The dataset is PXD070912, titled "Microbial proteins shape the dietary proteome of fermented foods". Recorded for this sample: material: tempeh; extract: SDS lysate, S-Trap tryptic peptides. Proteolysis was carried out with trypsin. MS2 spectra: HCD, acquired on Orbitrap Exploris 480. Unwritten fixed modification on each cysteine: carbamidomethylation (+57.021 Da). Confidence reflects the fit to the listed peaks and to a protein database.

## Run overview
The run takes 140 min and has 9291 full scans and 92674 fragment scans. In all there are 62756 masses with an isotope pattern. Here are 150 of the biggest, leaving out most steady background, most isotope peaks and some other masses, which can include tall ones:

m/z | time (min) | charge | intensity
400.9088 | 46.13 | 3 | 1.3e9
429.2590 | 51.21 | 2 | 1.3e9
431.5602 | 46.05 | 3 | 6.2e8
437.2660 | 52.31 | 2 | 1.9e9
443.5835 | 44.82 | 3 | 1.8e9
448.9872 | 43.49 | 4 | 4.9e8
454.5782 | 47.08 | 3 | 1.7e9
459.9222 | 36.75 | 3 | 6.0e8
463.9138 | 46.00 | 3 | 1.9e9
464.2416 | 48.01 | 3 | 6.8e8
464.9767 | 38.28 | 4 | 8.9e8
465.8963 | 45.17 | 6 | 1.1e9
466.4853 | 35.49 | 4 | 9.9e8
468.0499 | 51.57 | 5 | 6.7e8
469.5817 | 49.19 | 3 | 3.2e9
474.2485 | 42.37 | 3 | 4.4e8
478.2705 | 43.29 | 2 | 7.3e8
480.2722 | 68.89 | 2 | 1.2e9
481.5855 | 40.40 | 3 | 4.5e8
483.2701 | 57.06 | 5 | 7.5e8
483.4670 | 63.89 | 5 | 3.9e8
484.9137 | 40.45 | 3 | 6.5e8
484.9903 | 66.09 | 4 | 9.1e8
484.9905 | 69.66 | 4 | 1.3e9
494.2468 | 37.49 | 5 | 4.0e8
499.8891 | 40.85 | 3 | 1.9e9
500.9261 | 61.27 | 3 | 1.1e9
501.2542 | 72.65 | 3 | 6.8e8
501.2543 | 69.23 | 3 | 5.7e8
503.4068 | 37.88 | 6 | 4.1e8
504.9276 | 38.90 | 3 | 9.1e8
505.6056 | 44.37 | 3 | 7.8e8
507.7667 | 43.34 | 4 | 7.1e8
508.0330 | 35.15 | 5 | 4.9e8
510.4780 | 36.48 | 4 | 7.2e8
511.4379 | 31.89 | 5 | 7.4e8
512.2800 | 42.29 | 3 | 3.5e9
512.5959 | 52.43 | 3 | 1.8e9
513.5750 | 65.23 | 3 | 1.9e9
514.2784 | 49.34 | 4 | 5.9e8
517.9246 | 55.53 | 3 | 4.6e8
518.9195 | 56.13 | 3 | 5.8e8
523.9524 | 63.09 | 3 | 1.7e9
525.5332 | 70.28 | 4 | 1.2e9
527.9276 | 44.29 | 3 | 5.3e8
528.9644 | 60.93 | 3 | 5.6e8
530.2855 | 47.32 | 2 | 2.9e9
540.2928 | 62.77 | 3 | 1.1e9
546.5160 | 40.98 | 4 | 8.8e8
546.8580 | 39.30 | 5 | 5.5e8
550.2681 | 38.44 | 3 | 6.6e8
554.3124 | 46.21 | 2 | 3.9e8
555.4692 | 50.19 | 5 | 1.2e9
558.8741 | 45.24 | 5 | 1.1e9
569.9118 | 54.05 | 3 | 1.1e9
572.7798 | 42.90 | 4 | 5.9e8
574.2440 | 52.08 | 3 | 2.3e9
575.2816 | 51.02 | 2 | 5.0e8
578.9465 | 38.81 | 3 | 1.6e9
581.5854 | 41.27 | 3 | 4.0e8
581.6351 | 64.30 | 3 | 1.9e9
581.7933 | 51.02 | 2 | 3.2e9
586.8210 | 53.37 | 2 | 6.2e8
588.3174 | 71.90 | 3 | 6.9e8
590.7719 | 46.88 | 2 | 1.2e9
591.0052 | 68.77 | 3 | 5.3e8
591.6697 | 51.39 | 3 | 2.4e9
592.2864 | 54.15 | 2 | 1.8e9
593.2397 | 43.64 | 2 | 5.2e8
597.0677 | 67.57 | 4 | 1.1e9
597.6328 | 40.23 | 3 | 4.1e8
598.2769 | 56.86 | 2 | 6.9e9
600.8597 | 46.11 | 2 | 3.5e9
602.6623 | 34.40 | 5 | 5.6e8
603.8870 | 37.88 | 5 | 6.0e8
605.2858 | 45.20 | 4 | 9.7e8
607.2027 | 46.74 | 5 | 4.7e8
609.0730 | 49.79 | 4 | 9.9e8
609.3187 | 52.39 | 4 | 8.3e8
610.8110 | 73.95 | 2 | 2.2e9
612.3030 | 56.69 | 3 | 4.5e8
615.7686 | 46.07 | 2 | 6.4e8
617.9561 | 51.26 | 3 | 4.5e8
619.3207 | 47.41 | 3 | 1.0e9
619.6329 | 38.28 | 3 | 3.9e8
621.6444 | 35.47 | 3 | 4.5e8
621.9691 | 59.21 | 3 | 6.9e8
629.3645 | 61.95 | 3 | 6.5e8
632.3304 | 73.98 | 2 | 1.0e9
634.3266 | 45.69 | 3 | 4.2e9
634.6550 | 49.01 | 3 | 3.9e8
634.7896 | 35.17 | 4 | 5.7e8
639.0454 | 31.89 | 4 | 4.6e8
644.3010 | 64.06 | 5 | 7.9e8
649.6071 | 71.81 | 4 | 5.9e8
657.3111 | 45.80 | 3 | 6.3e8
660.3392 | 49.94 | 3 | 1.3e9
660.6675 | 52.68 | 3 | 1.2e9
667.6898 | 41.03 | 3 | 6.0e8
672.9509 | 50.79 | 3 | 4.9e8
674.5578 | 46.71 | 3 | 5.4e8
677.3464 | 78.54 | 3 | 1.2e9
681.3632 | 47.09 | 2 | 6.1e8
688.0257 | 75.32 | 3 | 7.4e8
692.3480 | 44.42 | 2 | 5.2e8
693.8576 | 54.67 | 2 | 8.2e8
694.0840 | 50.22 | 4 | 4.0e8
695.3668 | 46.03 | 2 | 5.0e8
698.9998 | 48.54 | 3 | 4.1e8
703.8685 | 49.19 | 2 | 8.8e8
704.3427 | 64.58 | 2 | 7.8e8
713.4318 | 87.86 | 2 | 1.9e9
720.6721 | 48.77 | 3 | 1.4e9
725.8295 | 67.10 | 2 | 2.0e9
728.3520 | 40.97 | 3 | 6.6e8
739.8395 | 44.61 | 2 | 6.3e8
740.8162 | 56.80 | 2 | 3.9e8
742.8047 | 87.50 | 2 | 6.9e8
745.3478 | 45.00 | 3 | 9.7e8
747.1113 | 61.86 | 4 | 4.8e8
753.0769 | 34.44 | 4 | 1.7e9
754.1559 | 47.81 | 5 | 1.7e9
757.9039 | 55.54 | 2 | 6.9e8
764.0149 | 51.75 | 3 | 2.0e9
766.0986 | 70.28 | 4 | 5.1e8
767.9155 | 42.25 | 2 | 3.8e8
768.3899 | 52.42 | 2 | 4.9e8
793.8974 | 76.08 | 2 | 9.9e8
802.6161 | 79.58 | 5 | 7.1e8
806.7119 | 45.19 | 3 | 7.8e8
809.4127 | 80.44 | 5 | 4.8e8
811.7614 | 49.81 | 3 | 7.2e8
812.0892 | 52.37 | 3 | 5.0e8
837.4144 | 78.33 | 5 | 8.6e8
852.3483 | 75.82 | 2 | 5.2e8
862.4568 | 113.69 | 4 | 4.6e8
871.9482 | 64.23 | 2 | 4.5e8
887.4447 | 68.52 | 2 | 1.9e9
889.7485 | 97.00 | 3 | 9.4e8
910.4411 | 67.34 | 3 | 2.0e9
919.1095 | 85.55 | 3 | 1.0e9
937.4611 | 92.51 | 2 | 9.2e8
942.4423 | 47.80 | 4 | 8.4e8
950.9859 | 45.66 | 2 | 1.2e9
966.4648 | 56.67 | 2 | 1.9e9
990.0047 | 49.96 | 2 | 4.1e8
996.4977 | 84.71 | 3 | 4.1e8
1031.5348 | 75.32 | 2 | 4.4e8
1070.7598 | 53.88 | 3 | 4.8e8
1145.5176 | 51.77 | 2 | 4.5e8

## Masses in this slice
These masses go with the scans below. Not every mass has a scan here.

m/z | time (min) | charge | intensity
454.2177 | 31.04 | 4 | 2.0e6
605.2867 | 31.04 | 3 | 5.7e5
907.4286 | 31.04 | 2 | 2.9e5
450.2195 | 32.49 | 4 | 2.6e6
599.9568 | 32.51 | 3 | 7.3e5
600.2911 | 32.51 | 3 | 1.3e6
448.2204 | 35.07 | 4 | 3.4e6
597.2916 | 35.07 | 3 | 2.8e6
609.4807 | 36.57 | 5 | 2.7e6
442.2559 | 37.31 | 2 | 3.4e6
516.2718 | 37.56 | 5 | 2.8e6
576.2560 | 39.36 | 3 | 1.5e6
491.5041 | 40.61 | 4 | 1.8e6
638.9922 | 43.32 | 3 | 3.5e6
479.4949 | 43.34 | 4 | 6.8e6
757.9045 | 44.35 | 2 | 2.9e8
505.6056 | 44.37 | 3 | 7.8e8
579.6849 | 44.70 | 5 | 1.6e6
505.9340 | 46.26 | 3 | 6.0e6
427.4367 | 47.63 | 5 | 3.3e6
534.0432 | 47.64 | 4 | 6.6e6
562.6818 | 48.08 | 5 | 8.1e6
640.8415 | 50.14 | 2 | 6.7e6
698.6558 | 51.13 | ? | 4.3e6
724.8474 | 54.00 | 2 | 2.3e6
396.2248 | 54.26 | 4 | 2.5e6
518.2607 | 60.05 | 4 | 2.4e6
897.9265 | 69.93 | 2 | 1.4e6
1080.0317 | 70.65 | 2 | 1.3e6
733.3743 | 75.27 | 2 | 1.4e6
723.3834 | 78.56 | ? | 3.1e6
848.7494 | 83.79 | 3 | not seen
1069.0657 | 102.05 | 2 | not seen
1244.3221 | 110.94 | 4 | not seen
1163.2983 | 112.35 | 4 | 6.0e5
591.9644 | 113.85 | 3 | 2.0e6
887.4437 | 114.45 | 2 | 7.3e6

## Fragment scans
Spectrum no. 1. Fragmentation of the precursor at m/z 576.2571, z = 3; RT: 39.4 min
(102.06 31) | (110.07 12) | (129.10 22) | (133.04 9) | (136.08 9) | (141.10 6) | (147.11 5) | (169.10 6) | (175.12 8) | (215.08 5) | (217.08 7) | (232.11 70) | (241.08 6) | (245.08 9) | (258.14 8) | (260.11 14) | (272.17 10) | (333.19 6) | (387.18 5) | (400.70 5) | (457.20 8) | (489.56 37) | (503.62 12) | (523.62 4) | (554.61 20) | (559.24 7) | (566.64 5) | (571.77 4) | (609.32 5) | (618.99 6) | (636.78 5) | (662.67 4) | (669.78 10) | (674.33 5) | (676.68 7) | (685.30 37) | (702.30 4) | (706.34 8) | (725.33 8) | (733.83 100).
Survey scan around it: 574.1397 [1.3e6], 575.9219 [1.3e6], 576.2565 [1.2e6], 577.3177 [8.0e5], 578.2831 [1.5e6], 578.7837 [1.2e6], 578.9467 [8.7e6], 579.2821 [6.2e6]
Leading candidate: CVPPGTYGNREMCGK selected as M+1
Assignment confidence: fairly confident
Alternatives: none found
Annotated peaks:
m/z 733.83: y13 2+
m/z 232.11: a2
m/z 489.56: y13 3+
m/z 685.30: y12 2+
m/z 102.06: E immonium
m/z 129.10: y1-H2O
m/z 260.11: b2
m/z 133.04: a1
m/z 136.08: Y immonium
m/z 457.20: y12 3+
m/z 636.78: y11 2+
m/z 147.11: y1

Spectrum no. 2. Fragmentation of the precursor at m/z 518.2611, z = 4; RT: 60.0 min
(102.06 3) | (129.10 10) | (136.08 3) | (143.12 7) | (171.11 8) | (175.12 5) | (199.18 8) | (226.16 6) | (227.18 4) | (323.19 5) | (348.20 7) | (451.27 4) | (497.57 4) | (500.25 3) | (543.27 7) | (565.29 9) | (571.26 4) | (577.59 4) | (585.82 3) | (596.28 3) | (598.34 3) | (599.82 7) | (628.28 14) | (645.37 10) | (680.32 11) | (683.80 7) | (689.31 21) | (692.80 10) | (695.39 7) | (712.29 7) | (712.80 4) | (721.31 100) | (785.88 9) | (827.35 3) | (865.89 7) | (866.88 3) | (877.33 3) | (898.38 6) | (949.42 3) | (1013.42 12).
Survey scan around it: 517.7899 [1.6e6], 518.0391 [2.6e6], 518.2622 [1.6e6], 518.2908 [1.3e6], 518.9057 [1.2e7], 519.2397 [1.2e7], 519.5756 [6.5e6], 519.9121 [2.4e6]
Leading candidate: LIICGGSAYPRDWDYKR
Assignment confidence: fairly confident
Alternatives: none found
Annotated peaks:
m/z 785.88: y13 2+
m/z 199.18: a2
m/z 865.89: y14 2+
m/z 175.12: y1
m/z 577.59: y14 3+
m/z 227.18: b2
m/z 136.08: Y immonium
Another precursor seems to contribute: IGENKDAM[+15.9949]DGWFR (3+, m/z 518.91): b2 171.11, y4 565.29, y5 680.32, y6 827.35, y7 898.38, y8 1013.42

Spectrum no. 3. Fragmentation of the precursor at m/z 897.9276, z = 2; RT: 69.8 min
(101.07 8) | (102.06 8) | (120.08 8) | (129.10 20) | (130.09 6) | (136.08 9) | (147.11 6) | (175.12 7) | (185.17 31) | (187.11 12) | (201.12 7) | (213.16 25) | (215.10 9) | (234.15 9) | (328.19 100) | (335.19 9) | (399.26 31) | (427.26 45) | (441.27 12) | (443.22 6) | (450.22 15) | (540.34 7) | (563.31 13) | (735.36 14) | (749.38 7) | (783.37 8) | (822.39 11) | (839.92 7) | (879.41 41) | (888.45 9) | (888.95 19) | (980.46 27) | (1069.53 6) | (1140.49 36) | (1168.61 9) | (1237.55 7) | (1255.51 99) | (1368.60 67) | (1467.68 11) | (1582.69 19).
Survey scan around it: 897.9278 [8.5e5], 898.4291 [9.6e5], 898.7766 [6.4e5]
Leading candidate: VLDVIDCTGSGDIDTSK
Assignment confidence: confident
Alternatives: none found
Annotated peaks:
m/z 328.19: b3
m/z 1255.51: y12
m/z 1368.60: y13
m/z 427.26: b4
m/z 879.41: y9
m/z 1140.49: y11
m/z 399.26: a4
m/z 185.17: a2
m/z 980.46: y10
m/z 213.16: b2
m/z 129.10: y1-H2O
m/z 1582.69: y15
m/z 450.22: y4
m/z 735.36: y7
m/z 563.31: y5
m/z 441.27: int. LDVI
m/z 187.11: int. DV-CO
m/z 822.39: y8
m/z 1467.68: y14
m/z 215.10: int. DV
m/z 335.19: y3
m/z 234.15: y2
m/z 540.34: b5
m/z 147.11: y1
m/z 130.09: y1-NH3
m/z 443.22: int. DVID

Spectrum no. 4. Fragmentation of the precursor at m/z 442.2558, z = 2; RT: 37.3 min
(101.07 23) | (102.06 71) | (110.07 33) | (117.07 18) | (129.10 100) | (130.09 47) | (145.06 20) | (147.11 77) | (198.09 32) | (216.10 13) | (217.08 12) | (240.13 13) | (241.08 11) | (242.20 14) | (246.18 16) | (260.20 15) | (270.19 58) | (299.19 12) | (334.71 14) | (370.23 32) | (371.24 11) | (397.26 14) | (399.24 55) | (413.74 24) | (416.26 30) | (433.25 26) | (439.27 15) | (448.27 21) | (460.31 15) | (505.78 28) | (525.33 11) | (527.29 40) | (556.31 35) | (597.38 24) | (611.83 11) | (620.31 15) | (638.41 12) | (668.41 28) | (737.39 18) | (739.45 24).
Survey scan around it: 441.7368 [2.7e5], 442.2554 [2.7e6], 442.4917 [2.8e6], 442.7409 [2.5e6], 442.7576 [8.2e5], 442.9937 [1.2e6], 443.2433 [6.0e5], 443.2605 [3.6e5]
Leading candidate: GSAAHTLVK
Assignment confidence: confident
Alternatives: none found
Annotated peaks:
m/z 129.10: y1-H2O
m/z 147.11: y1
m/z 130.09: y1-NH3
m/z 110.07: H immonium
m/z 370.23: y7 2+
m/z 198.09: b3-H2O
m/z 668.41: y6
m/z 433.25: precursor-H2O 2+
m/z 597.38: y5
m/z 739.45: y7
m/z 413.74: y8 2+
m/z 145.06: b2
m/z 737.39: b8
m/z 117.07: a2
m/z 246.18: y2
m/z 620.31: b7-H2O
m/z 460.31: y4
m/z 334.71: y6 2+
m/z 216.10: b3
m/z 299.19: y5 2+

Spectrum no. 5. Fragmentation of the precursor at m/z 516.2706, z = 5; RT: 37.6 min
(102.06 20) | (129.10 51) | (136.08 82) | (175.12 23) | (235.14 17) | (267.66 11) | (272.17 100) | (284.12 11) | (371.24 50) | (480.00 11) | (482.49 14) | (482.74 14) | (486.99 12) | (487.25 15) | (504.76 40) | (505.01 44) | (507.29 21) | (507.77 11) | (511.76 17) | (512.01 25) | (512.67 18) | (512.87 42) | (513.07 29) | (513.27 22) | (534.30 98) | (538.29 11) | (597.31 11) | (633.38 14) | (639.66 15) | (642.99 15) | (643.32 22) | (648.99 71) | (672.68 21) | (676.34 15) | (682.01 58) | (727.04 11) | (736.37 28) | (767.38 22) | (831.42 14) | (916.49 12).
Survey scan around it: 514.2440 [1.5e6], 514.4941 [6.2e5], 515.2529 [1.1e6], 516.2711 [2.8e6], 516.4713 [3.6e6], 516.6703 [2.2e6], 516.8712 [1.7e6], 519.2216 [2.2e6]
Leading candidate: TGRYPTRKDQNSEKPGEVYVPR
Assignment confidence: fairly confident
Alternatives: none found
Annotated peaks:
m/z 272.17: y2
m/z 534.30: y4
m/z 136.08: Y immonium
m/z 648.99: b17 3+
m/z 682.01: b18 3+
m/z 371.24: y3
m/z 512.87: precursor-NH3 5+
m/z 513.07: precursor-NH3 5+ 13C
m/z 736.37: b19 3+
m/z 175.12: y1
m/z 767.38: b13 2+
m/z 513.27: precursor-NH3 5+ 13C2
m/z 102.06: E immonium
m/z 512.67: precursor-H2O 5+
m/z 676.34: b6
m/z 633.38: y5
m/z 831.42: b14 2+
m/z 916.49: y8
m/z 284.12: int. PGE
m/z 267.66: y4 2+
m/z 538.29: b9 2+

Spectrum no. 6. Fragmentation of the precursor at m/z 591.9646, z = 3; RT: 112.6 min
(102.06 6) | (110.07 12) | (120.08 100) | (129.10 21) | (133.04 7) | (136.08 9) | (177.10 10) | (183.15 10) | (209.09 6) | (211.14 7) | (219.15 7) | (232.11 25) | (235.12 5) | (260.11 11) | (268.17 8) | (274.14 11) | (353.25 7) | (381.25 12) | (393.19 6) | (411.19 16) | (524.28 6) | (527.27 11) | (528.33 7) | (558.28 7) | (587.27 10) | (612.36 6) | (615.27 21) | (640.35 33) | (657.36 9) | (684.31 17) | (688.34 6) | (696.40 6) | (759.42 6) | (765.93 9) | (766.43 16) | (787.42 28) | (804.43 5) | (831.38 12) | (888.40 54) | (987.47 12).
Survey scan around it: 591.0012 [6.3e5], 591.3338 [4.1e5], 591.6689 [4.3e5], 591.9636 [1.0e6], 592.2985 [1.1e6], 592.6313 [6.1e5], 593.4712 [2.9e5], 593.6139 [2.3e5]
Leading candidate: CVPIGLFVGFCIHPTG
Assignment confidence: confident
Alternatives: none found
Annotated peaks:
m/z 120.08: F immonium
m/z 888.40: y8
m/z 640.35: b6
m/z 787.42: b7
m/z 232.11: a2
m/z 684.31: y6
m/z 411.19: y4
m/z 831.38: y7
m/z 987.47: y9
m/z 381.25: int. PIGL
m/z 110.07: H immonium
m/z 274.14: y3
m/z 260.11: b2
m/z 527.27: b5
m/z 183.15: int. PI-CO
m/z 268.17: int. PIG
m/z 211.14: int. PI
m/z 133.04: a1
m/z 759.42: a7
m/z 612.36: a6
m/z 393.19: y4-H2O
m/z 524.28: y5
m/z 235.12: int. HP

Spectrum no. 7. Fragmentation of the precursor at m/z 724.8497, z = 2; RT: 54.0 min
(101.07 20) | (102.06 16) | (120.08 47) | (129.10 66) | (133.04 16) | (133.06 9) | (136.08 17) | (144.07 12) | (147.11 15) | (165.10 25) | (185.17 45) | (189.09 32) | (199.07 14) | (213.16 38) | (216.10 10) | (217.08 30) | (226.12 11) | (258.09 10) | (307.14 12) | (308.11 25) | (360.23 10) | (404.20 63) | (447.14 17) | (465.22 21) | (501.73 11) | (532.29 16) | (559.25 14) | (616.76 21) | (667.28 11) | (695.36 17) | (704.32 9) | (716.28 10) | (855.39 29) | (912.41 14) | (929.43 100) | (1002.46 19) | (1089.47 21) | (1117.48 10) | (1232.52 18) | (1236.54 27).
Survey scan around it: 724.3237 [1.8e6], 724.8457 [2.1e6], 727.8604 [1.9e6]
Leading candidate: LVFCPQQAEDNK
Assignment confidence: fairly confident
Alternatives: none found
Annotated peaks:
m/z 929.43: y8
m/z 129.10: y1-H2O
m/z 120.08: F immonium
m/z 185.17: a2
m/z 213.16: b2
m/z 1236.54: y10
m/z 1089.47: y9
m/z 465.22: y8 2+
m/z 101.07: Q immonium
m/z 133.04: C(cam) immonium
m/z 102.06: E immonium
m/z 147.11: y1
m/z 912.41: y8-NH3
m/z 360.23: b3
m/z 704.32: y6

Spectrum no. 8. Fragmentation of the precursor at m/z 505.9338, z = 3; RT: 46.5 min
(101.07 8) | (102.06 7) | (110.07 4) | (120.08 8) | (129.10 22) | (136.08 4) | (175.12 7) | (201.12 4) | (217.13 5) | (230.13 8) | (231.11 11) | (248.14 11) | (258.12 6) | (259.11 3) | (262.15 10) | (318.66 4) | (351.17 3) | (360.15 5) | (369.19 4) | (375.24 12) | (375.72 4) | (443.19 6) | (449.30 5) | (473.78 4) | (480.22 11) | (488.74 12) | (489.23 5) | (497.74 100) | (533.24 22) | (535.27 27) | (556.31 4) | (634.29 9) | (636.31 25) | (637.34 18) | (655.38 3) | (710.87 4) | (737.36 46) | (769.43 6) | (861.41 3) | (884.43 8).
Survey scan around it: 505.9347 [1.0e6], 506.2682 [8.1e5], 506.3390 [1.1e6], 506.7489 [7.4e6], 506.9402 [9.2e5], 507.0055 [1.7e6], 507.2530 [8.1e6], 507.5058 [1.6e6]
Leading candidate: KQ[+0.9840]LQGVNLTPCEK
Assignment confidence: tentative
Alternatives: KQLQ[+0.9840]GVNLTPCEK, doubtful
The peaks do not settle the modification site.
Annotated peaks under the best match:
m/z 129.10: y1-H2O
m/z 533.24: y4
m/z 634.29: y5
m/z 101.07: Q immonium
m/z 102.06: E immonium
m/z 769.43: b7
m/z 258.12: y4-H2O 2+
m/z 556.31: b5
m/z 655.38: b6
m/z 861.41: y7

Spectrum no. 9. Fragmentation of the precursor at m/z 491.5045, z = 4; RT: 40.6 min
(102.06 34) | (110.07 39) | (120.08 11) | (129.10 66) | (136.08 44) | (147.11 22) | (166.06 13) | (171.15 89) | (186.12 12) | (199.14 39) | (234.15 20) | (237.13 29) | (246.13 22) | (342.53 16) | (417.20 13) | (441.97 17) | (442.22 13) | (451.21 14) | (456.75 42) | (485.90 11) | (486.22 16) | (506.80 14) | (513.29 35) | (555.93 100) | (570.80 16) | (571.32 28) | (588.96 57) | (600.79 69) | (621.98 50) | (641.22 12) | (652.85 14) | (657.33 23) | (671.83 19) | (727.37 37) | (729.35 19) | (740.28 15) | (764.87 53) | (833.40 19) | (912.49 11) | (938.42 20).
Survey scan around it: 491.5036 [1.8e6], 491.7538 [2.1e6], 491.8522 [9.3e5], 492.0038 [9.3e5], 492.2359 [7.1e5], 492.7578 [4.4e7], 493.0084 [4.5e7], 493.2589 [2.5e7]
Leading candidate: VVVHADSDDLGKGGHELSK
Assignment confidence: confident
Alternatives: none found
Annotated peaks:
m/z 555.93: y16 3+
m/z 171.15: a2
m/z 129.10: y1-H2O
m/z 588.96: y17 3+
m/z 764.87: y15 2+
m/z 621.98: y18 3+
m/z 456.75: y9 2+
m/z 199.14: b2
m/z 110.07: H immonium
m/z 727.37: y7
m/z 513.29: y10 2+
m/z 102.06: E immonium
m/z 237.13: int. VH
m/z 147.11: y1
m/z 234.15: y2
m/z 938.42: b9
m/z 833.40: y16 2+
m/z 671.83: y13 2+
m/z 729.35: y14 2+
m/z 441.97: y17 4+
m/z 342.53: y10 3+
m/z 570.80: y11 2+
m/z 417.20: y16 4+
m/z 186.12: int. GK
m/z 912.49: y9

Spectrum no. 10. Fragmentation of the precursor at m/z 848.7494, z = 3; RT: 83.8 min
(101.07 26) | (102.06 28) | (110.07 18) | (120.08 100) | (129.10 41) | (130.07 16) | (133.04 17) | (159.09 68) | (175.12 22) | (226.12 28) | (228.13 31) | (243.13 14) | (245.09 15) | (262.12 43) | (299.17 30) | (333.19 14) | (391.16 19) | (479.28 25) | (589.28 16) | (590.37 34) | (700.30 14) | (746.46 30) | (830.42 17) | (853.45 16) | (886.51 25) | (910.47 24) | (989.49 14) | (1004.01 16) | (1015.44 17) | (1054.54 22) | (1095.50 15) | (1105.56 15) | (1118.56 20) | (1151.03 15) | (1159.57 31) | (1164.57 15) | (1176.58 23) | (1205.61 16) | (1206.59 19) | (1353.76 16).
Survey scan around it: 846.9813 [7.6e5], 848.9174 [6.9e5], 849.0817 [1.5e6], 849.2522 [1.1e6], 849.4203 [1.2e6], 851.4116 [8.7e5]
Leading candidate: unidentified

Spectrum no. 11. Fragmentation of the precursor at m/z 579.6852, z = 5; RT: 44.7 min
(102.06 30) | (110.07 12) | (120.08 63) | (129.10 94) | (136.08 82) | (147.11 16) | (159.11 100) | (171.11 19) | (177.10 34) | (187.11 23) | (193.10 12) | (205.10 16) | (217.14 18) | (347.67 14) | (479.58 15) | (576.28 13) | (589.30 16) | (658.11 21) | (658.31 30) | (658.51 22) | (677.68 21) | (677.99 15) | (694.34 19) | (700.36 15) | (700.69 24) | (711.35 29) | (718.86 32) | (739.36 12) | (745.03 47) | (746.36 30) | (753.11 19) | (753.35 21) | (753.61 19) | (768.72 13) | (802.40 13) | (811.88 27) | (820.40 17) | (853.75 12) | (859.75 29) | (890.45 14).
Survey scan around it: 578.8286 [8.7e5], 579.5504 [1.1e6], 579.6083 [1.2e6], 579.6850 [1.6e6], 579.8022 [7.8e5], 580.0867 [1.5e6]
Leading candidate: LGFGDTATTTQQEKRTDHAAAPTEYGK
Assignment confidence: fairly confident
Alternatives: none found
Annotated peaks:
m/z 129.10: y1-H2O
m/z 136.08: Y immonium
m/z 120.08: F immonium
m/z 745.03: y20 3+
m/z 102.06: E immonium
m/z 711.35: y19 3+
m/z 859.75: y24 3+
m/z 187.11: y2-NH3
m/z 171.11: b2
m/z 694.34: y6
m/z 147.11: y1
m/z 347.67: y6 2+
m/z 576.28: precursor-NH3 5+
m/z 768.72: y21 3+
m/z 802.40: y22 3+
m/z 110.07: H immonium

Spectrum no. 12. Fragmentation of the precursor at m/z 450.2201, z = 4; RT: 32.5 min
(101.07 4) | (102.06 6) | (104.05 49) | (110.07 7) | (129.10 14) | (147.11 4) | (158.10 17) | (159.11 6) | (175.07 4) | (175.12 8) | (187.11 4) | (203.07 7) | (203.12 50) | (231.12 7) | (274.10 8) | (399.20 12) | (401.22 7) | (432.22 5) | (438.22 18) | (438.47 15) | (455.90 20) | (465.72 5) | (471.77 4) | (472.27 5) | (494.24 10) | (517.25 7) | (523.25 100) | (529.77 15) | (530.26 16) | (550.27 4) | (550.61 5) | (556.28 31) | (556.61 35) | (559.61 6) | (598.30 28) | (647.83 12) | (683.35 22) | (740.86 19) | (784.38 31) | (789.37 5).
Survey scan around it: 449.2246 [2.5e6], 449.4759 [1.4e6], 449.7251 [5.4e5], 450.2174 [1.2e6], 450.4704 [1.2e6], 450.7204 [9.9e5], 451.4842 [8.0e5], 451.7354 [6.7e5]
Leading candidate: MVSDAVHKREDEPER
Assignment confidence: confident
Alternatives: none found
Annotated peaks:
m/z 523.25: y13 3+
m/z 203.12: a2
m/z 104.05: M immonium
m/z 556.61: y14 3+ 13C
m/z 556.28: y14 3+
m/z 784.38: y13 2+
m/z 598.30: y9 2+
m/z 683.35: y11 2+
m/z 455.90: y11 3+
m/z 740.86: y12 2+
m/z 530.26: y4
m/z 529.77: y8 2+
m/z 647.83: y10 2+
m/z 399.20: y9 3+
m/z 494.24: y12 3+
m/z 274.10: int. SDA
m/z 175.12: y1
m/z 231.12: b2
m/z 203.07: int. SD
m/z 110.07: H immonium
m/z 401.22: y3
m/z 102.06: E immonium
m/z 159.11: int. VS-CO
m/z 465.72: y7 2+
m/z 432.22: y10 3+
m/z 187.11: int. VS
m/z 175.07: int. SD-CO

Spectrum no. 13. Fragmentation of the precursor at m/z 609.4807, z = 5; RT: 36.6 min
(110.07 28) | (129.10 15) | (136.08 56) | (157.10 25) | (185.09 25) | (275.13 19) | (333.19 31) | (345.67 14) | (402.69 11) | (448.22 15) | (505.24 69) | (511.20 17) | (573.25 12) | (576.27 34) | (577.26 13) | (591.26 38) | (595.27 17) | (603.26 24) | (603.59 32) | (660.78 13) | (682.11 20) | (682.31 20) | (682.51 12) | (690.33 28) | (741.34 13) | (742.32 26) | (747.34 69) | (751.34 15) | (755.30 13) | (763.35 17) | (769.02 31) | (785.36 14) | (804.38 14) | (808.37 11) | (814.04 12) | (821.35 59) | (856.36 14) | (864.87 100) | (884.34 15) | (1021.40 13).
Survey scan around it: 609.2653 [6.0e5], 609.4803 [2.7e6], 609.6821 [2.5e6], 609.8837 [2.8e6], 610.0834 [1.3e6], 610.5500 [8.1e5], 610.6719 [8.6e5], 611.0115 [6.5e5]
Leading candidate: HHGTTGVNPGIDTHNQQHGTTGGYAGDTGR
Assignment confidence: fairly confident
Alternatives: none found
Annotated peaks:
m/z 747.34: y22 3+
m/z 505.24: y5
m/z 136.08: Y immonium
m/z 591.26: b6
m/z 576.27: y6
m/z 333.19: y3
m/z 769.02: b23 3+
m/z 110.07: H immonium
m/z 690.33: b7
m/z 157.10: int. GV
m/z 275.13: b2
m/z 448.22: y4
m/z 129.10: int. GV-CO
m/z 804.38: b8
m/z 345.67: b7 2+
m/z 785.36: y23 3+
m/z 573.25: b6-H2O
m/z 402.69: b8 2+

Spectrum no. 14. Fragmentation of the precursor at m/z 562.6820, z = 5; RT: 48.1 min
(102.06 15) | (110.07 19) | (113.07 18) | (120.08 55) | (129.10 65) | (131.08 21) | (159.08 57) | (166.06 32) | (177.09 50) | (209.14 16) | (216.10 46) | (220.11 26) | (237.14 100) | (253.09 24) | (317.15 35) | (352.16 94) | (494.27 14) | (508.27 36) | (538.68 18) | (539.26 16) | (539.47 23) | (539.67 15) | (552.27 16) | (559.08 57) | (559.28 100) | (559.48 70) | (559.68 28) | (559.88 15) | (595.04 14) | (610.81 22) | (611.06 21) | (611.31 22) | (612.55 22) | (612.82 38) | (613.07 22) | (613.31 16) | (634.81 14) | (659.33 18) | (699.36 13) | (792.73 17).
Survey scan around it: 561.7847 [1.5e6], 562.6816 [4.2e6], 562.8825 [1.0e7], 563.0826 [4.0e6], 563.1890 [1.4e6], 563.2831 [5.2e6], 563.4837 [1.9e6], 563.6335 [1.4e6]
Leading candidate: VHDPAGKGGPVFGAGKDEDKQDLGVTGTG
Assignment confidence: tentative
Alternatives: none found
Annotated peaks:
m/z 237.14: b2
m/z 559.28: precursor-NH3 5+
m/z 352.16: b3
m/z 559.48: precursor-NH3 5+ 13C
m/z 559.08: precursor-H2O 5+
m/z 159.08: y2-H2O
m/z 120.08: F immonium
m/z 177.09: y2
m/z 216.10: y3-H2O
m/z 508.27: b11 2+
m/z 317.15: y4-H2O
m/z 559.68: precursor-NH3 5+ 13C2
m/z 253.09: int. HD
m/z 110.07: H immonium
m/z 792.73: b24 3+
m/z 209.14: a2
m/z 102.06: E immonium
m/z 559.88: precursor-NH3 5+ 13C3

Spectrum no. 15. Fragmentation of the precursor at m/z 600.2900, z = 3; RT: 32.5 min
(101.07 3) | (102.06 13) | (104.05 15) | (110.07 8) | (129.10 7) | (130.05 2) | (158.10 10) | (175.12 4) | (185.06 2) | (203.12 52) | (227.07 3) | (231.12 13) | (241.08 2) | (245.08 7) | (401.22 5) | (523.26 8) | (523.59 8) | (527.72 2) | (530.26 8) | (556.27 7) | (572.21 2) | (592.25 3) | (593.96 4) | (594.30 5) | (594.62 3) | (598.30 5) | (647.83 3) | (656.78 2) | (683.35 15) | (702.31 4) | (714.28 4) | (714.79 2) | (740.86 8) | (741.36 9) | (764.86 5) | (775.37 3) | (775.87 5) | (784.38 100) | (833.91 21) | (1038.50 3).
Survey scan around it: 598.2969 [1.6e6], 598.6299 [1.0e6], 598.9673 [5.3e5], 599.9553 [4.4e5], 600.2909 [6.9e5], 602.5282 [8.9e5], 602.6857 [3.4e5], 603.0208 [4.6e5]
Leading candidate: MVSDAVHKREDEPER selected as M+1
Assignment confidence: confident
Alternatives: none found
Annotated peaks:
m/z 784.38: y13 2+
m/z 203.12: a2
m/z 833.91: y14 2+
m/z 104.05: M immonium
m/z 683.35: y11 2+
m/z 102.06: E immonium
m/z 231.12: b2
m/z 741.36: y12 2+ 13C
m/z 740.86: y12 2+
m/z 523.59: y13 3+ 13C
m/z 110.07: H immonium
m/z 523.26: y13 3+
m/z 530.26: y4
m/z 556.27: y14 3+
m/z 245.08: int. ED
m/z 775.87: y13-NH3 2+
m/z 598.30: y9 2+
m/z 401.22: y3
m/z 175.12: y1
m/z 647.83: y10 2+
m/z 227.07: int. ED-H2O
m/z 775.37: y13-H2O 2+

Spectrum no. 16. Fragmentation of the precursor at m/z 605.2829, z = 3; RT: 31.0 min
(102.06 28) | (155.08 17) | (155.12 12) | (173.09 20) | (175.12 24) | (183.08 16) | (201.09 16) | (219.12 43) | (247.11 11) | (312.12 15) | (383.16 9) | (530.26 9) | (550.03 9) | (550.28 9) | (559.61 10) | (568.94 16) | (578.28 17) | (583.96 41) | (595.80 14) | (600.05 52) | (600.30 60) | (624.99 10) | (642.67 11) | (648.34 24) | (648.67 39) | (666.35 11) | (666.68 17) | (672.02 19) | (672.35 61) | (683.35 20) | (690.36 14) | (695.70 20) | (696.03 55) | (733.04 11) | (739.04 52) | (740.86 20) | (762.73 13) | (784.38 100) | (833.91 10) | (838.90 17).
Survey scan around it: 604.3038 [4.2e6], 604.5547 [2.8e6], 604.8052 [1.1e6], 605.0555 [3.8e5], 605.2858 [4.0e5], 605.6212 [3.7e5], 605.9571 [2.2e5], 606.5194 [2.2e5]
Relative to scan 12, this peptide measures about 15.98 Da heavier. The peaks in common include that scan's y1, y4, y11 2+, y12 2+ and y13 2+.
Leading candidate: M[+15.9949]VSDAVHKREDEPER
Assignment confidence: fairly confident
Alternatives: none found
Annotated peaks:
m/z 784.38: y13 2+
m/z 219.12: a2
m/z 583.96: precursor-CH4SO 3+
m/z 102.06: E immonium
m/z 175.12: y1
m/z 683.35: y11 2+
m/z 740.86: y12 2+
m/z 247.11: b2
m/z 833.91: y14 2+
m/z 530.26: y4

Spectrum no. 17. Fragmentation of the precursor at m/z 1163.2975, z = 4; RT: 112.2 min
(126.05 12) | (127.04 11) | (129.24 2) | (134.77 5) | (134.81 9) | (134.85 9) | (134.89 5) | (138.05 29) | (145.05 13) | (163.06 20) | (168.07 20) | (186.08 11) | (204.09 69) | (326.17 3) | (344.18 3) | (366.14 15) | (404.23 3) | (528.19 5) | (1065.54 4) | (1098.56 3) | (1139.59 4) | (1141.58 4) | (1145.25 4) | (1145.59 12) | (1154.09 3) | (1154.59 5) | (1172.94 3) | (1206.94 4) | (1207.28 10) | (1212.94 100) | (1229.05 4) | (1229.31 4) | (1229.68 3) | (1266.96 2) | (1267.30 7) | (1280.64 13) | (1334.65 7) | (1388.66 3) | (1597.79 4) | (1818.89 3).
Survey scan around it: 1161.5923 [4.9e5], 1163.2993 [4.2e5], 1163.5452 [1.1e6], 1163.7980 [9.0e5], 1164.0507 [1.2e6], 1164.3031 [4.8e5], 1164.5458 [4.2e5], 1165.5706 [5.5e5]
Leading candidate: none found

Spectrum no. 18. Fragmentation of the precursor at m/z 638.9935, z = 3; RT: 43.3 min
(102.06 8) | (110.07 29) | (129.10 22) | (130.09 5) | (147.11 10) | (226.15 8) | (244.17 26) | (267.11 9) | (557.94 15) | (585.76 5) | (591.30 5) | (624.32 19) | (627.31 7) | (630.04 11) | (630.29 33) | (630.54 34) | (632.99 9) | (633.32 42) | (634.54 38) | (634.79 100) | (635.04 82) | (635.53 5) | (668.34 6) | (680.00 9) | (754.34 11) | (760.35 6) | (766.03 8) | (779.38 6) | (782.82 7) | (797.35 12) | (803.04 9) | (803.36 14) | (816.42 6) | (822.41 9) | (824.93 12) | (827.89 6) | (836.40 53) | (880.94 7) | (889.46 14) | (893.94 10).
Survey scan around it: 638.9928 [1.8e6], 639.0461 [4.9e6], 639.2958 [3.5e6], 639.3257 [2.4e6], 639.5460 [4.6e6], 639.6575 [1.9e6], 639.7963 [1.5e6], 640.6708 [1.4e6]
Leading candidate: HENIARPSRADFYNPK
Assignment confidence: fairly confident
Alternatives: none found
Annotated peaks:
m/z 836.40: b14 2+
m/z 633.32: precursor-NH3 3+
m/z 110.07: H immonium
m/z 244.17: y2
m/z 129.10: y1-H2O
m/z 624.32: b11 2+
m/z 889.46: y15 2+
m/z 824.93: y14 2+
m/z 147.11: y1
m/z 632.99: precursor-H2O 3+
m/z 267.11: b2
m/z 226.15: y2-H2O
m/z 102.06: E immonium
m/z 880.94: y15-NH3 2+
m/z 816.42: y14-NH3 2+
m/z 668.34: y5
m/z 827.89: b14-NH3 2+
m/z 779.38: b13 2+
m/z 130.09: y1-NH3

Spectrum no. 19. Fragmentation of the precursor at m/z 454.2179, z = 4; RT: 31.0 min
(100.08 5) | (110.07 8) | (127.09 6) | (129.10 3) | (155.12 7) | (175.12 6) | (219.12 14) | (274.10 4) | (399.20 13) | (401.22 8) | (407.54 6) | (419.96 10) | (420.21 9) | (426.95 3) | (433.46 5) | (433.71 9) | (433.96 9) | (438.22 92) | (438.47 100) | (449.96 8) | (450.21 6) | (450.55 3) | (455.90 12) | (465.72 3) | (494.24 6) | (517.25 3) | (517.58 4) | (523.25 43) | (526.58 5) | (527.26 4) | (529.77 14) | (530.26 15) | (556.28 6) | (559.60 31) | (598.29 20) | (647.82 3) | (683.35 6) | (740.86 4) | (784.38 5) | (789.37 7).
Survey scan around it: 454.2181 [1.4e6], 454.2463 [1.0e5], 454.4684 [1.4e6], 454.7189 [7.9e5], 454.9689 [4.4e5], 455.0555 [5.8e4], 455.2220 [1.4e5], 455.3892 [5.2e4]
Same neutral mass as scan 16, at another charge and at about the same time. Recurring here: scan 16's y1, y4, y11 2+, y12 2+ and y13 2+.
Leading candidate: M[+15.9949]VSDAVHKREDEPER
Assignment confidence: confident
Alternatives: none found
Annotated peaks:
m/z 438.47: precursor-CH4SO 4+ 13C
m/z 438.22: precursor-CH4SO 4+
m/z 523.25: y13 3+
m/z 598.29: y9 2+
m/z 530.26: y4
m/z 529.77: y8 2+
m/z 219.12: a2
m/z 399.20: y9 3+
m/z 455.90: y11 3+
m/z 433.71: b8-H2O 2+
m/z 401.22: y3
m/z 110.07: H immonium
m/z 449.96: precursor-NH3 4+
m/z 556.28: y14 3+
m/z 494.24: y12 3+
m/z 450.21: precursor-NH3 4+ 13C
m/z 175.12: y1
m/z 683.35: y11 2+
m/z 784.38: y13 2+
m/z 740.86: y12 2+
m/z 274.10: int. SDA
m/z 647.82: y10 2+
m/z 465.72: y7 2+

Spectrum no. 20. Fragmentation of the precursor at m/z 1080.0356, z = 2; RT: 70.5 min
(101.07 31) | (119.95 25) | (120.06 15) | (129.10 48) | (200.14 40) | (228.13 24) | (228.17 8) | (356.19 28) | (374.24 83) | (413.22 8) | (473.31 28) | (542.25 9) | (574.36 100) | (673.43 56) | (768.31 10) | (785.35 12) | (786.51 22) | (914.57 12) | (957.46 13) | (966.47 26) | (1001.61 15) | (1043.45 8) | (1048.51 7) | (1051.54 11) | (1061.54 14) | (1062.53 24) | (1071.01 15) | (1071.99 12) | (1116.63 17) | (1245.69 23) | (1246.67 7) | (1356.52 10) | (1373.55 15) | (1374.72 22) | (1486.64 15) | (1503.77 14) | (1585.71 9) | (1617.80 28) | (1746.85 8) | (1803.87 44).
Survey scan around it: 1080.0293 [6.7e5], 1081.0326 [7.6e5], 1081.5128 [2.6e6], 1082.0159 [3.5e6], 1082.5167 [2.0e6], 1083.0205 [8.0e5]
Leading candidate: NLQGENEEEDSGAIVTVKGGL
Assignment confidence: confident
Alternatives: none found
Annotated peaks:
m/z 574.36: y6
m/z 374.24: y4
m/z 673.43: y7
m/z 1803.87: y18
m/z 200.14: a2
m/z 101.07: Q immonium
m/z 1617.80: y16
m/z 356.19: b3
m/z 473.31: y5
m/z 966.47: y19 2+
m/z 228.13: b2
m/z 1245.69: y13
m/z 1374.72: y14
m/z 786.51: y8
m/z 1116.63: y12
m/z 1001.61: y11
m/z 1373.55: b13
m/z 1486.64: b14
m/z 1071.01: precursor-H2O 2+
m/z 1503.77: y15
m/z 957.46: b18 2+
m/z 785.35: b7
m/z 914.57: y10
m/z 1356.52: b13-NH3
m/z 768.31: b7-NH3
m/z 542.25: b5
m/z 1585.71: b15
m/z 413.22: b4
m/z 228.17: int. VK
m/z 1746.85: y17

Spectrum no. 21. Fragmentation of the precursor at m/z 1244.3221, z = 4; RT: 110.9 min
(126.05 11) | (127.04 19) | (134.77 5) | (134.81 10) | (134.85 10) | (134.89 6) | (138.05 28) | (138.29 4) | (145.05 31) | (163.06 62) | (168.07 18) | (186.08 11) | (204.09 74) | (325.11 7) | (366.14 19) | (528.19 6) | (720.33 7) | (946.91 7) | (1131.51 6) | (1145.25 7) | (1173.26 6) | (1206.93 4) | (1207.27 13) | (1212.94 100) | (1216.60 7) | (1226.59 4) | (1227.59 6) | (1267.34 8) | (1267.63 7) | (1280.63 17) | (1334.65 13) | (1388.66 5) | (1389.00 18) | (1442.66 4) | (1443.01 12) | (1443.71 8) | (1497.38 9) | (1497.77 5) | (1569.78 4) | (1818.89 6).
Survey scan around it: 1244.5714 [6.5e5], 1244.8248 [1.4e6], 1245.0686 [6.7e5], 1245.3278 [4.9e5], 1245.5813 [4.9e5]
Leading candidate: not identified

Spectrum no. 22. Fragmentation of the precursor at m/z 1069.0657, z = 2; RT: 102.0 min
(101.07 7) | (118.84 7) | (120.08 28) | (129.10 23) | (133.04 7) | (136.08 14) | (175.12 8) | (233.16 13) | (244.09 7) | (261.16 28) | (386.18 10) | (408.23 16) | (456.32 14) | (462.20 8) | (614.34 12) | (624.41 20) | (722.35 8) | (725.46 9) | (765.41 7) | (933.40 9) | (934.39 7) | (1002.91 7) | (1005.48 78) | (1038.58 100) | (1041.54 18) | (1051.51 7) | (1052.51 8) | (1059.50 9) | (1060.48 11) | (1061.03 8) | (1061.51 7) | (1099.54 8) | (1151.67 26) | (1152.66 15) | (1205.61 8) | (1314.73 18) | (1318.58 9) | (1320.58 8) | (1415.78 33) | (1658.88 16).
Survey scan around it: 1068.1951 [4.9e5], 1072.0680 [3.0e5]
Leading candidate: IFFAN[+0.9840]QTYLPSETPAPLVK
Assignment confidence: leaning
Alternatives: IFFANQ[+0.9840]TYLPSETPAPLVK, doubtful
The peaks do not settle the modification site.
Annotated peaks under the best match:
m/z 1038.58: y10
m/z 1415.78: y13
m/z 120.08: F immonium
m/z 261.16: b2
m/z 1151.67: y11
m/z 129.10: y1-H2O
m/z 624.41: y6
m/z 1314.73: y12
m/z 408.23: b3
m/z 1658.88: y15
m/z 456.32: y4
m/z 136.08: Y immonium
m/z 233.16: a2
m/z 725.46: y7
m/z 462.20: int. FAN[+0.9840]Q
m/z 722.35: b6
m/z 1099.54: b9
m/z 101.07: Q immonium
m/z 244.09: int. N[+0.9840]Q

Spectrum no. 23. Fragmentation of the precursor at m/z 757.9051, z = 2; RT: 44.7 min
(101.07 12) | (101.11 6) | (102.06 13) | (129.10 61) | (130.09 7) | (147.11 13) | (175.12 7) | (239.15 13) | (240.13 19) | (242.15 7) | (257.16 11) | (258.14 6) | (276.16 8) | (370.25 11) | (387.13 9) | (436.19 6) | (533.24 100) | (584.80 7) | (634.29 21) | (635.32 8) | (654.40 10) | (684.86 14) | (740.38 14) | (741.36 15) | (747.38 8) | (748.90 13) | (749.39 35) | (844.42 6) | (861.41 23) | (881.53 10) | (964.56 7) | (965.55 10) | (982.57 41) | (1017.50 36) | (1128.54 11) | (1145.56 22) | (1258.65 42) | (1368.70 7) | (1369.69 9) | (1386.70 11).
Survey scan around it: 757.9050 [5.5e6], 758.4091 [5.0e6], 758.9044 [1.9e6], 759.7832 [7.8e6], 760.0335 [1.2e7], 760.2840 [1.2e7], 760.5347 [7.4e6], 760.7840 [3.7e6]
Leading candidate: KQLQGVNLTPCEK
Assignment confidence: confident
Alternatives: none found
Annotated peaks:
m/z 533.24: y4
m/z 129.10: y1-H2O
m/z 1258.65: y11
m/z 982.57: b9
m/z 1017.50: y9
m/z 749.39: precursor-NH3 2+
m/z 861.41: y7
m/z 1145.56: y10
m/z 634.29: y5
m/z 240.13: b2-NH3
m/z 684.86: b12 2+
m/z 748.90: precursor-H2O 2+
m/z 239.15: b2-H2O
m/z 102.06: E immonium
m/z 147.11: y1
m/z 101.07: Q immonium
m/z 370.25: b3
m/z 1386.70: y12
m/z 257.16: b2
m/z 1128.54: y10-NH3
m/z 881.53: b8
m/z 654.40: b6
m/z 965.55: b9-NH3
m/z 387.13: int. PCE
m/z 1369.69: y12-NH3
m/z 276.16: y2
m/z 747.38: y6
m/z 964.56: b9-H2O
m/z 130.09: y1-NH3
m/z 1368.70: b12
m/z 242.15: int. QL
m/z 436.19: y3
m/z 101.11: a1

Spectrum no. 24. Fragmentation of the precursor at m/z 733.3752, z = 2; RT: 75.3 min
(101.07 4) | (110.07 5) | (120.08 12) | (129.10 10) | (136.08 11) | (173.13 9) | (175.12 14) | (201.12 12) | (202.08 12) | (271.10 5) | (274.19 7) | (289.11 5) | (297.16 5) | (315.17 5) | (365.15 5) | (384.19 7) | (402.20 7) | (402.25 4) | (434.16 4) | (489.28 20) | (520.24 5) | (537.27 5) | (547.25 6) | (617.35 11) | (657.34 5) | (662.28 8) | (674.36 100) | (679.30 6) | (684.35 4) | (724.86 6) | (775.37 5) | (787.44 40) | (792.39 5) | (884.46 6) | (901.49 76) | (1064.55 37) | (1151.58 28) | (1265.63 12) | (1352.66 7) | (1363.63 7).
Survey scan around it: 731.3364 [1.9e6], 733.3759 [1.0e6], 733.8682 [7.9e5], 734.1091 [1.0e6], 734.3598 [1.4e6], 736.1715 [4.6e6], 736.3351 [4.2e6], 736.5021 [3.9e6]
Leading candidate: LSNSYNLGQSQVR
Assignment confidence: confident
Alternatives: none found
Annotated peaks:
m/z 674.36: y6
m/z 901.49: y8
m/z 787.44: y7
m/z 1064.55: y9
m/z 1151.58: y10
m/z 489.28: y4
m/z 175.12: y1
m/z 201.12: b2
m/z 202.08: int. SN
m/z 1265.63: y11
m/z 136.08: Y immonium
m/z 173.13: a2
m/z 662.28: b6-NH3
m/z 384.19: b4-H2O
m/z 1352.66: y12
m/z 402.20: b4
m/z 274.19: y2
m/z 724.86: precursor-NH3 2+
m/z 884.46: y8-NH3
m/z 679.30: b6
m/z 547.25: b5-H2O
m/z 315.17: b3
m/z 297.16: b3-H2O
m/z 657.34: y6-NH3
m/z 775.37: b7-NH3
m/z 289.11: int. SNS
m/z 792.39: b7
m/z 365.15: int. NSY
m/z 271.10: int. SNS-H2O
m/z 101.07: Q immonium
m/z 402.25: y3

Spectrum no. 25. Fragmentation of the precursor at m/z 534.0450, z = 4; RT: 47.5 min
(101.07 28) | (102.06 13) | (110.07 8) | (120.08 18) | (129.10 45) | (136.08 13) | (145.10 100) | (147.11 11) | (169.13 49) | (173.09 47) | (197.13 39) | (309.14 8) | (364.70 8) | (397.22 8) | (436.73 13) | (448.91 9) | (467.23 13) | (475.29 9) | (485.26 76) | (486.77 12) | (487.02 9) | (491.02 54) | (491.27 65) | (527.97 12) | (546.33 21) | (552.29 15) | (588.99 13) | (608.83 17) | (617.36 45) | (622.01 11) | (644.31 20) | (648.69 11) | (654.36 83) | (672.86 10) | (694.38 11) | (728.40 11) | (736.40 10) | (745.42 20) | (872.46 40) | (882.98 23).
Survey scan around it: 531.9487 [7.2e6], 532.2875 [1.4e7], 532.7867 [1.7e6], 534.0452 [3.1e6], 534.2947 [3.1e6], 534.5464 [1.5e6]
Leading candidate: TAPVAEKAKDYTLQAAEKAK
Assignment confidence: fairly confident
Alternatives: none found
Annotated peaks:
m/z 145.10: a2
m/z 654.36: y18 3+
m/z 491.27: y18 4+ 13C
m/z 491.02: y18 4+
m/z 169.13: int. PV-CO
m/z 173.09: b2
m/z 617.36: y6
m/z 129.10: y1-H2O
m/z 197.13: int. PV
m/z 101.07: Q immonium
m/z 882.98: y16 2+
m/z 546.33: y5
m/z 745.42: y7
m/z 136.08: Y immonium
m/z 588.99: y16 3+
m/z 102.06: E immonium
m/z 728.40: y7-NH3
m/z 147.11: y1
m/z 622.01: y17 3+
m/z 475.29: y4
m/z 364.70: y7-NH3 2+

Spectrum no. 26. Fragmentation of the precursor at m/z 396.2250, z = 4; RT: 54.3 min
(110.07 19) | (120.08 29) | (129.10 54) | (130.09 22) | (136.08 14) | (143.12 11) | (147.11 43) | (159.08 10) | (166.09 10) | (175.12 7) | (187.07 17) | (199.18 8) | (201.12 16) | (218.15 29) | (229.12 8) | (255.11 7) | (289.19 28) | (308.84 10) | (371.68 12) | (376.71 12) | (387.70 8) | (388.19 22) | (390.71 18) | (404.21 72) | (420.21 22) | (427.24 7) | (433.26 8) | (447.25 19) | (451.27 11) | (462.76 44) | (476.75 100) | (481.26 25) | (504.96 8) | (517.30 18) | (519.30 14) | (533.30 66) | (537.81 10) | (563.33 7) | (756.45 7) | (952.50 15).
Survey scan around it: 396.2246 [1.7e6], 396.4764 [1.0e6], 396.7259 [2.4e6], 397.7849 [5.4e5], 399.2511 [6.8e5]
Leading candidate: ATHEFRPILIDAAK
Assignment confidence: confident
Alternatives: none found
Annotated peaks:
m/z 476.75: b8 2+
m/z 404.21: y4
m/z 533.30: b9 2+
m/z 129.10: y1-H2O
m/z 147.11: y1
m/z 120.08: F immonium
m/z 218.15: y2
m/z 289.19: y3
m/z 420.21: b7 2+
m/z 130.09: y1-NH3
m/z 110.07: H immonium
m/z 517.30: y5
m/z 187.07: int. DA
m/z 201.12: y2-NH3
m/z 952.50: b8
m/z 371.68: b6 2+
m/z 159.08: int. DA-CO
m/z 229.12: int. ID

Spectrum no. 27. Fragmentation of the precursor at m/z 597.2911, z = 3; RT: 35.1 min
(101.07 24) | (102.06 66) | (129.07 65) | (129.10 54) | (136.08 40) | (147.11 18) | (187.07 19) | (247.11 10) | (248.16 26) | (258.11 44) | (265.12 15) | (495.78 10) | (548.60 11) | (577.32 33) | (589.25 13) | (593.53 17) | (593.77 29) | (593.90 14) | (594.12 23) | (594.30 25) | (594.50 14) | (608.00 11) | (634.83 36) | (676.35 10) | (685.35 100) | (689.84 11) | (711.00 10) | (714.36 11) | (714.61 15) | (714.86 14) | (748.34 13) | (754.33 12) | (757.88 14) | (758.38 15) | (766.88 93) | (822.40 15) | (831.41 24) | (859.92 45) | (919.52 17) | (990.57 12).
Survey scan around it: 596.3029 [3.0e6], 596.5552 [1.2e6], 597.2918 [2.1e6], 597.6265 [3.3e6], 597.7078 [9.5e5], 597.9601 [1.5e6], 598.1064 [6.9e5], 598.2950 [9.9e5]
Leading candidate: AGEYTDYASQKAKETK
Assignment confidence: confident
Alternatives: none found
Annotated peaks:
m/z 685.35: y12 2+
m/z 766.88: y13 2+
m/z 102.06: E immonium
m/z 129.07: b2
m/z 129.10: y1-H2O
m/z 859.92: y15 2+
m/z 258.11: b3
m/z 136.08: Y immonium
m/z 634.83: y11 2+
m/z 577.32: y10 2+
m/z 248.16: y2
m/z 831.41: y14 2+
m/z 101.07: a2
m/z 187.07: int. GE
m/z 147.11: y1
m/z 919.52: y8
m/z 758.38: y13-NH3 2+
m/z 822.40: y14-H2O 2+
m/z 265.12: int. YT
m/z 757.88: y13-H2O 2+
m/z 990.57: y9
m/z 247.11: int. YT-H2O
m/z 676.35: y12-H2O 2+
m/z 495.78: y9 2+

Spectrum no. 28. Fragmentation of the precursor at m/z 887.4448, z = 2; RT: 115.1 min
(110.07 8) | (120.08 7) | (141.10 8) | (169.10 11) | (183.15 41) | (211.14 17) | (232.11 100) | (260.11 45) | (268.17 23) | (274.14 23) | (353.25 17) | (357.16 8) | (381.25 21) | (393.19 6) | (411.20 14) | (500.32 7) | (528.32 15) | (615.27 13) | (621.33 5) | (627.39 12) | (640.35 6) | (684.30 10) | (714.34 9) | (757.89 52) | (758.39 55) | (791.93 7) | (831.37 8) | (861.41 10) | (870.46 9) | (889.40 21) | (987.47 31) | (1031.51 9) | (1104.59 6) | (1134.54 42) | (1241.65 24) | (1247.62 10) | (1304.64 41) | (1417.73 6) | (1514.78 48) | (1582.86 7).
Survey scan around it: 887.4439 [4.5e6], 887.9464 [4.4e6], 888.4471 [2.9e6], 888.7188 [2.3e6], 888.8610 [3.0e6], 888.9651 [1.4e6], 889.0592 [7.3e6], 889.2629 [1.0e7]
Same neutral mass as scan 6, in a different charge state, but 3 min later. Recurring here: that scan's b2, b6, y3, y4 and y9.
Leading candidate: CVPIGLFVGFCIHPTG
Assignment confidence: confident
Alternatives: none found
Annotated peaks:
m/z 232.11: a2
m/z 758.39: y14 2+ 13C
m/z 757.89: y14 2+
m/z 1514.78: y14
m/z 260.11: b2
m/z 1134.54: y10
m/z 1304.64: y12
m/z 183.15: int. PI-CO
m/z 987.47: y9
m/z 274.14: y3
m/z 268.17: int. PIG
m/z 381.25: int. PIGL
m/z 211.14: int. PI
m/z 528.32: int. PIGLF
m/z 411.20: y4
m/z 627.39: int. PIGLFV
m/z 1247.62: y11
m/z 110.07: H immonium
m/z 357.16: b3
m/z 120.08: F immonium
m/z 1417.73: y13
m/z 393.19: y4-H2O
m/z 640.35: b6

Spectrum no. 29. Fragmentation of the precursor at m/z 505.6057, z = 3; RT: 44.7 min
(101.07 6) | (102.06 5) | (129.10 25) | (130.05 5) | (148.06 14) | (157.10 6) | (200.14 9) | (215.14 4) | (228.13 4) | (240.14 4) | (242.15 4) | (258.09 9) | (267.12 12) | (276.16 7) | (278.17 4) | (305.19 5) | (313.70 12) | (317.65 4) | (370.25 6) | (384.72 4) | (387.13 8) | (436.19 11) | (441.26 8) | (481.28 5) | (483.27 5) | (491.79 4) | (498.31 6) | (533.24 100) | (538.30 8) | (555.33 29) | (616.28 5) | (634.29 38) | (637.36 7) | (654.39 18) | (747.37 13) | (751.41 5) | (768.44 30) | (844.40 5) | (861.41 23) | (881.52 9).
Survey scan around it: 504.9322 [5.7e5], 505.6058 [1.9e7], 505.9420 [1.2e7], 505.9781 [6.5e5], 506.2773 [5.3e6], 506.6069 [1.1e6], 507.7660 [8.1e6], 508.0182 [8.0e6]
Same neutral mass as scan 23, at another charge and at about the same time. Recurring here: that scan's b6, b8, y2, y3, y4, y5, y6 and y7.
Leading candidate: KQLQGVNLTPCEK
Assignment confidence: confident
Alternatives: none found
Annotated peaks:
m/z 533.24: y4
m/z 634.29: y5
m/z 768.44: b7
m/z 555.33: b5
m/z 129.10: y1-H2O
m/z 861.41: y7
m/z 654.39: b6
m/z 747.37: y6
m/z 267.12: y4 2+
m/z 436.19: y3
m/z 258.09: int. PC
m/z 881.52: b8
m/z 200.14: int. NL-CO
m/z 387.13: int. PCE
m/z 538.30: b5-NH3
m/z 441.26: b8 2+
m/z 637.36: b6-NH3
m/z 276.16: y2
m/z 157.10: int. GV
m/z 101.07: Q immonium
m/z 370.25: b3
m/z 498.31: b4
m/z 483.27: b9-NH3 2+
m/z 481.28: b4-NH3
m/z 844.40: y7-NH3
m/z 102.06: E immonium
m/z 616.28: y5-H2O
m/z 751.41: b7-NH3
m/z 384.72: b7 2+
m/z 228.13: int. NL
m/z 278.17: b5 2+
m/z 215.14: int. LT
m/z 240.14: b2-NH3
m/z 491.79: b9 2+
m/z 317.65: y5 2+
m/z 242.15: int. QL

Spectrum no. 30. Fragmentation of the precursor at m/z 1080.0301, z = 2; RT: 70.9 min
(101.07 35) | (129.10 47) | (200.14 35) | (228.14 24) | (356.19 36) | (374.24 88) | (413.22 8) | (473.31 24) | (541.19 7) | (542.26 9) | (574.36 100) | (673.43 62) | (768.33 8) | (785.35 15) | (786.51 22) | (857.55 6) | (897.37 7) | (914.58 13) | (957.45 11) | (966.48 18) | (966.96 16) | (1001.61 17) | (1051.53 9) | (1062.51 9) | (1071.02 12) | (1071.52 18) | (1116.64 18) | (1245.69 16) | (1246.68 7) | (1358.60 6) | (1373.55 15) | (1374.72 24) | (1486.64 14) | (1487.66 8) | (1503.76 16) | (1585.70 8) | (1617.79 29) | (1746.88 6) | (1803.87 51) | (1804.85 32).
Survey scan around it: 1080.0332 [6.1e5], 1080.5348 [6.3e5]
The same precursor as scan 20 and at about the same time. Recurring here: that scan's y11, y12, y13, y14, y15, y16, y18 and y19 2+.
Leading candidate: NLQGENEEEDSGAIVTVKGGL
Assignment confidence: confident
Alternatives: none found
Annotated peaks:
m/z 574.36: y6
m/z 374.24: y4
m/z 673.43: y7
m/z 1803.87: y18
m/z 356.19: b3
m/z 200.14: a2
m/z 101.07: Q immonium
m/z 1617.79: y16
m/z 1374.72: y14
m/z 473.31: y5
m/z 228.14: b2
m/z 786.51: y8
m/z 1116.64: y12
m/z 966.48: y19 2+
m/z 1071.52: precursor-NH3 2+
m/z 1001.61: y11
m/z 1245.69: y13
m/z 1503.76: y15
m/z 1373.55: b13
m/z 785.35: b7
m/z 1486.64: b14
m/z 914.58: y10
m/z 1071.02: precursor-H2O 2+
m/z 957.45: b18 2+
m/z 542.26: b5
m/z 1585.70: b15
m/z 768.33: b7-NH3
m/z 413.22: b4
m/z 897.37: b8-NH3
m/z 857.55: y9

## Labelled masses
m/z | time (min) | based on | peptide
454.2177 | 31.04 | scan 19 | M[+15.9949]VSDAVHKREDEPER
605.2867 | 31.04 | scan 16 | M[+15.9949]VSDAVHKREDEPER
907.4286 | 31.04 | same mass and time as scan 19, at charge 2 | M[+15.9949]VSDAVHKREDEPER
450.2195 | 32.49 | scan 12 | MVSDAVHKREDEPER
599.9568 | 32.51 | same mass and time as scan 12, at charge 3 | MVSDAVHKREDEPER
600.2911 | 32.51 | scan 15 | MVSDAVHKREDEPER selected as M+1
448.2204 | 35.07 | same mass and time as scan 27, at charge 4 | AGEYTDYASQKAKETK
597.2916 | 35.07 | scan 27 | AGEYTDYASQKAKETK
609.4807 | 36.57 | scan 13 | HHGTTGVNPGIDTHNQQHGTTGGYAGDTGR
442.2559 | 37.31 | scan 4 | GSAAHTLVK
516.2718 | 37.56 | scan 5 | TGRYPTRKDQNSEKPGEVYVPR
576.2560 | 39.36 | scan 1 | CVPPGTYGNREMCGK selected as M+1
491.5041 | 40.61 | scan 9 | VVVHADSDDLGKGGHELSK
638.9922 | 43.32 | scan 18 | HENIARPSRADFYNPK
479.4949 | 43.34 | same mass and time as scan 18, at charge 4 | HENIARPSRADFYNPK
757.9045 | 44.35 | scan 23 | KQLQGVNLTPCEK
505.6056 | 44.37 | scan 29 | KQLQGVNLTPCEK
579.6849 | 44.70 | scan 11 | LGFGDTATTTQQEKRTDHAAAPTEYGK
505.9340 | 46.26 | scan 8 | KQ[+0.9840]LQGVNLTPCEK (only a guess)
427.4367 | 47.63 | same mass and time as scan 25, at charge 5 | TAPVAEKAKDYTLQAAEKAK
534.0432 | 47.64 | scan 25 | TAPVAEKAKDYTLQAAEKAK
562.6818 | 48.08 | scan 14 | VHDPAGKGGPVFGAGKDEDKQDLGVTGTG (uncertain)
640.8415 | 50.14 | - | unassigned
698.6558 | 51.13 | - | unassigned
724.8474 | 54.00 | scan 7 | LVFCPQQAEDNK
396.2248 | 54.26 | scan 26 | ATHEFRPILIDAAK
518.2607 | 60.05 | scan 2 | LIICGGSAYPRDWDYKR
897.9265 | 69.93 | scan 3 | VLDVIDCTGSGDIDTSK
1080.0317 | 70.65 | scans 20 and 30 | NLQGENEEEDSGAIVTVKGGL
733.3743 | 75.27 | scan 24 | LSNSYNLGQSQVR
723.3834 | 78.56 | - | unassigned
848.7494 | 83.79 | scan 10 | unassigned
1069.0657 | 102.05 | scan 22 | IFFAN[+0.9840]QTYLPSETPAPLVK (site uncertain)
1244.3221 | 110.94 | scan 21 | unassigned
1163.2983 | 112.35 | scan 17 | unassigned
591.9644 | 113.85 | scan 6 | CVPIGLFVGFCIHPTG
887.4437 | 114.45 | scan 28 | CVPIGLFVGFCIHPTG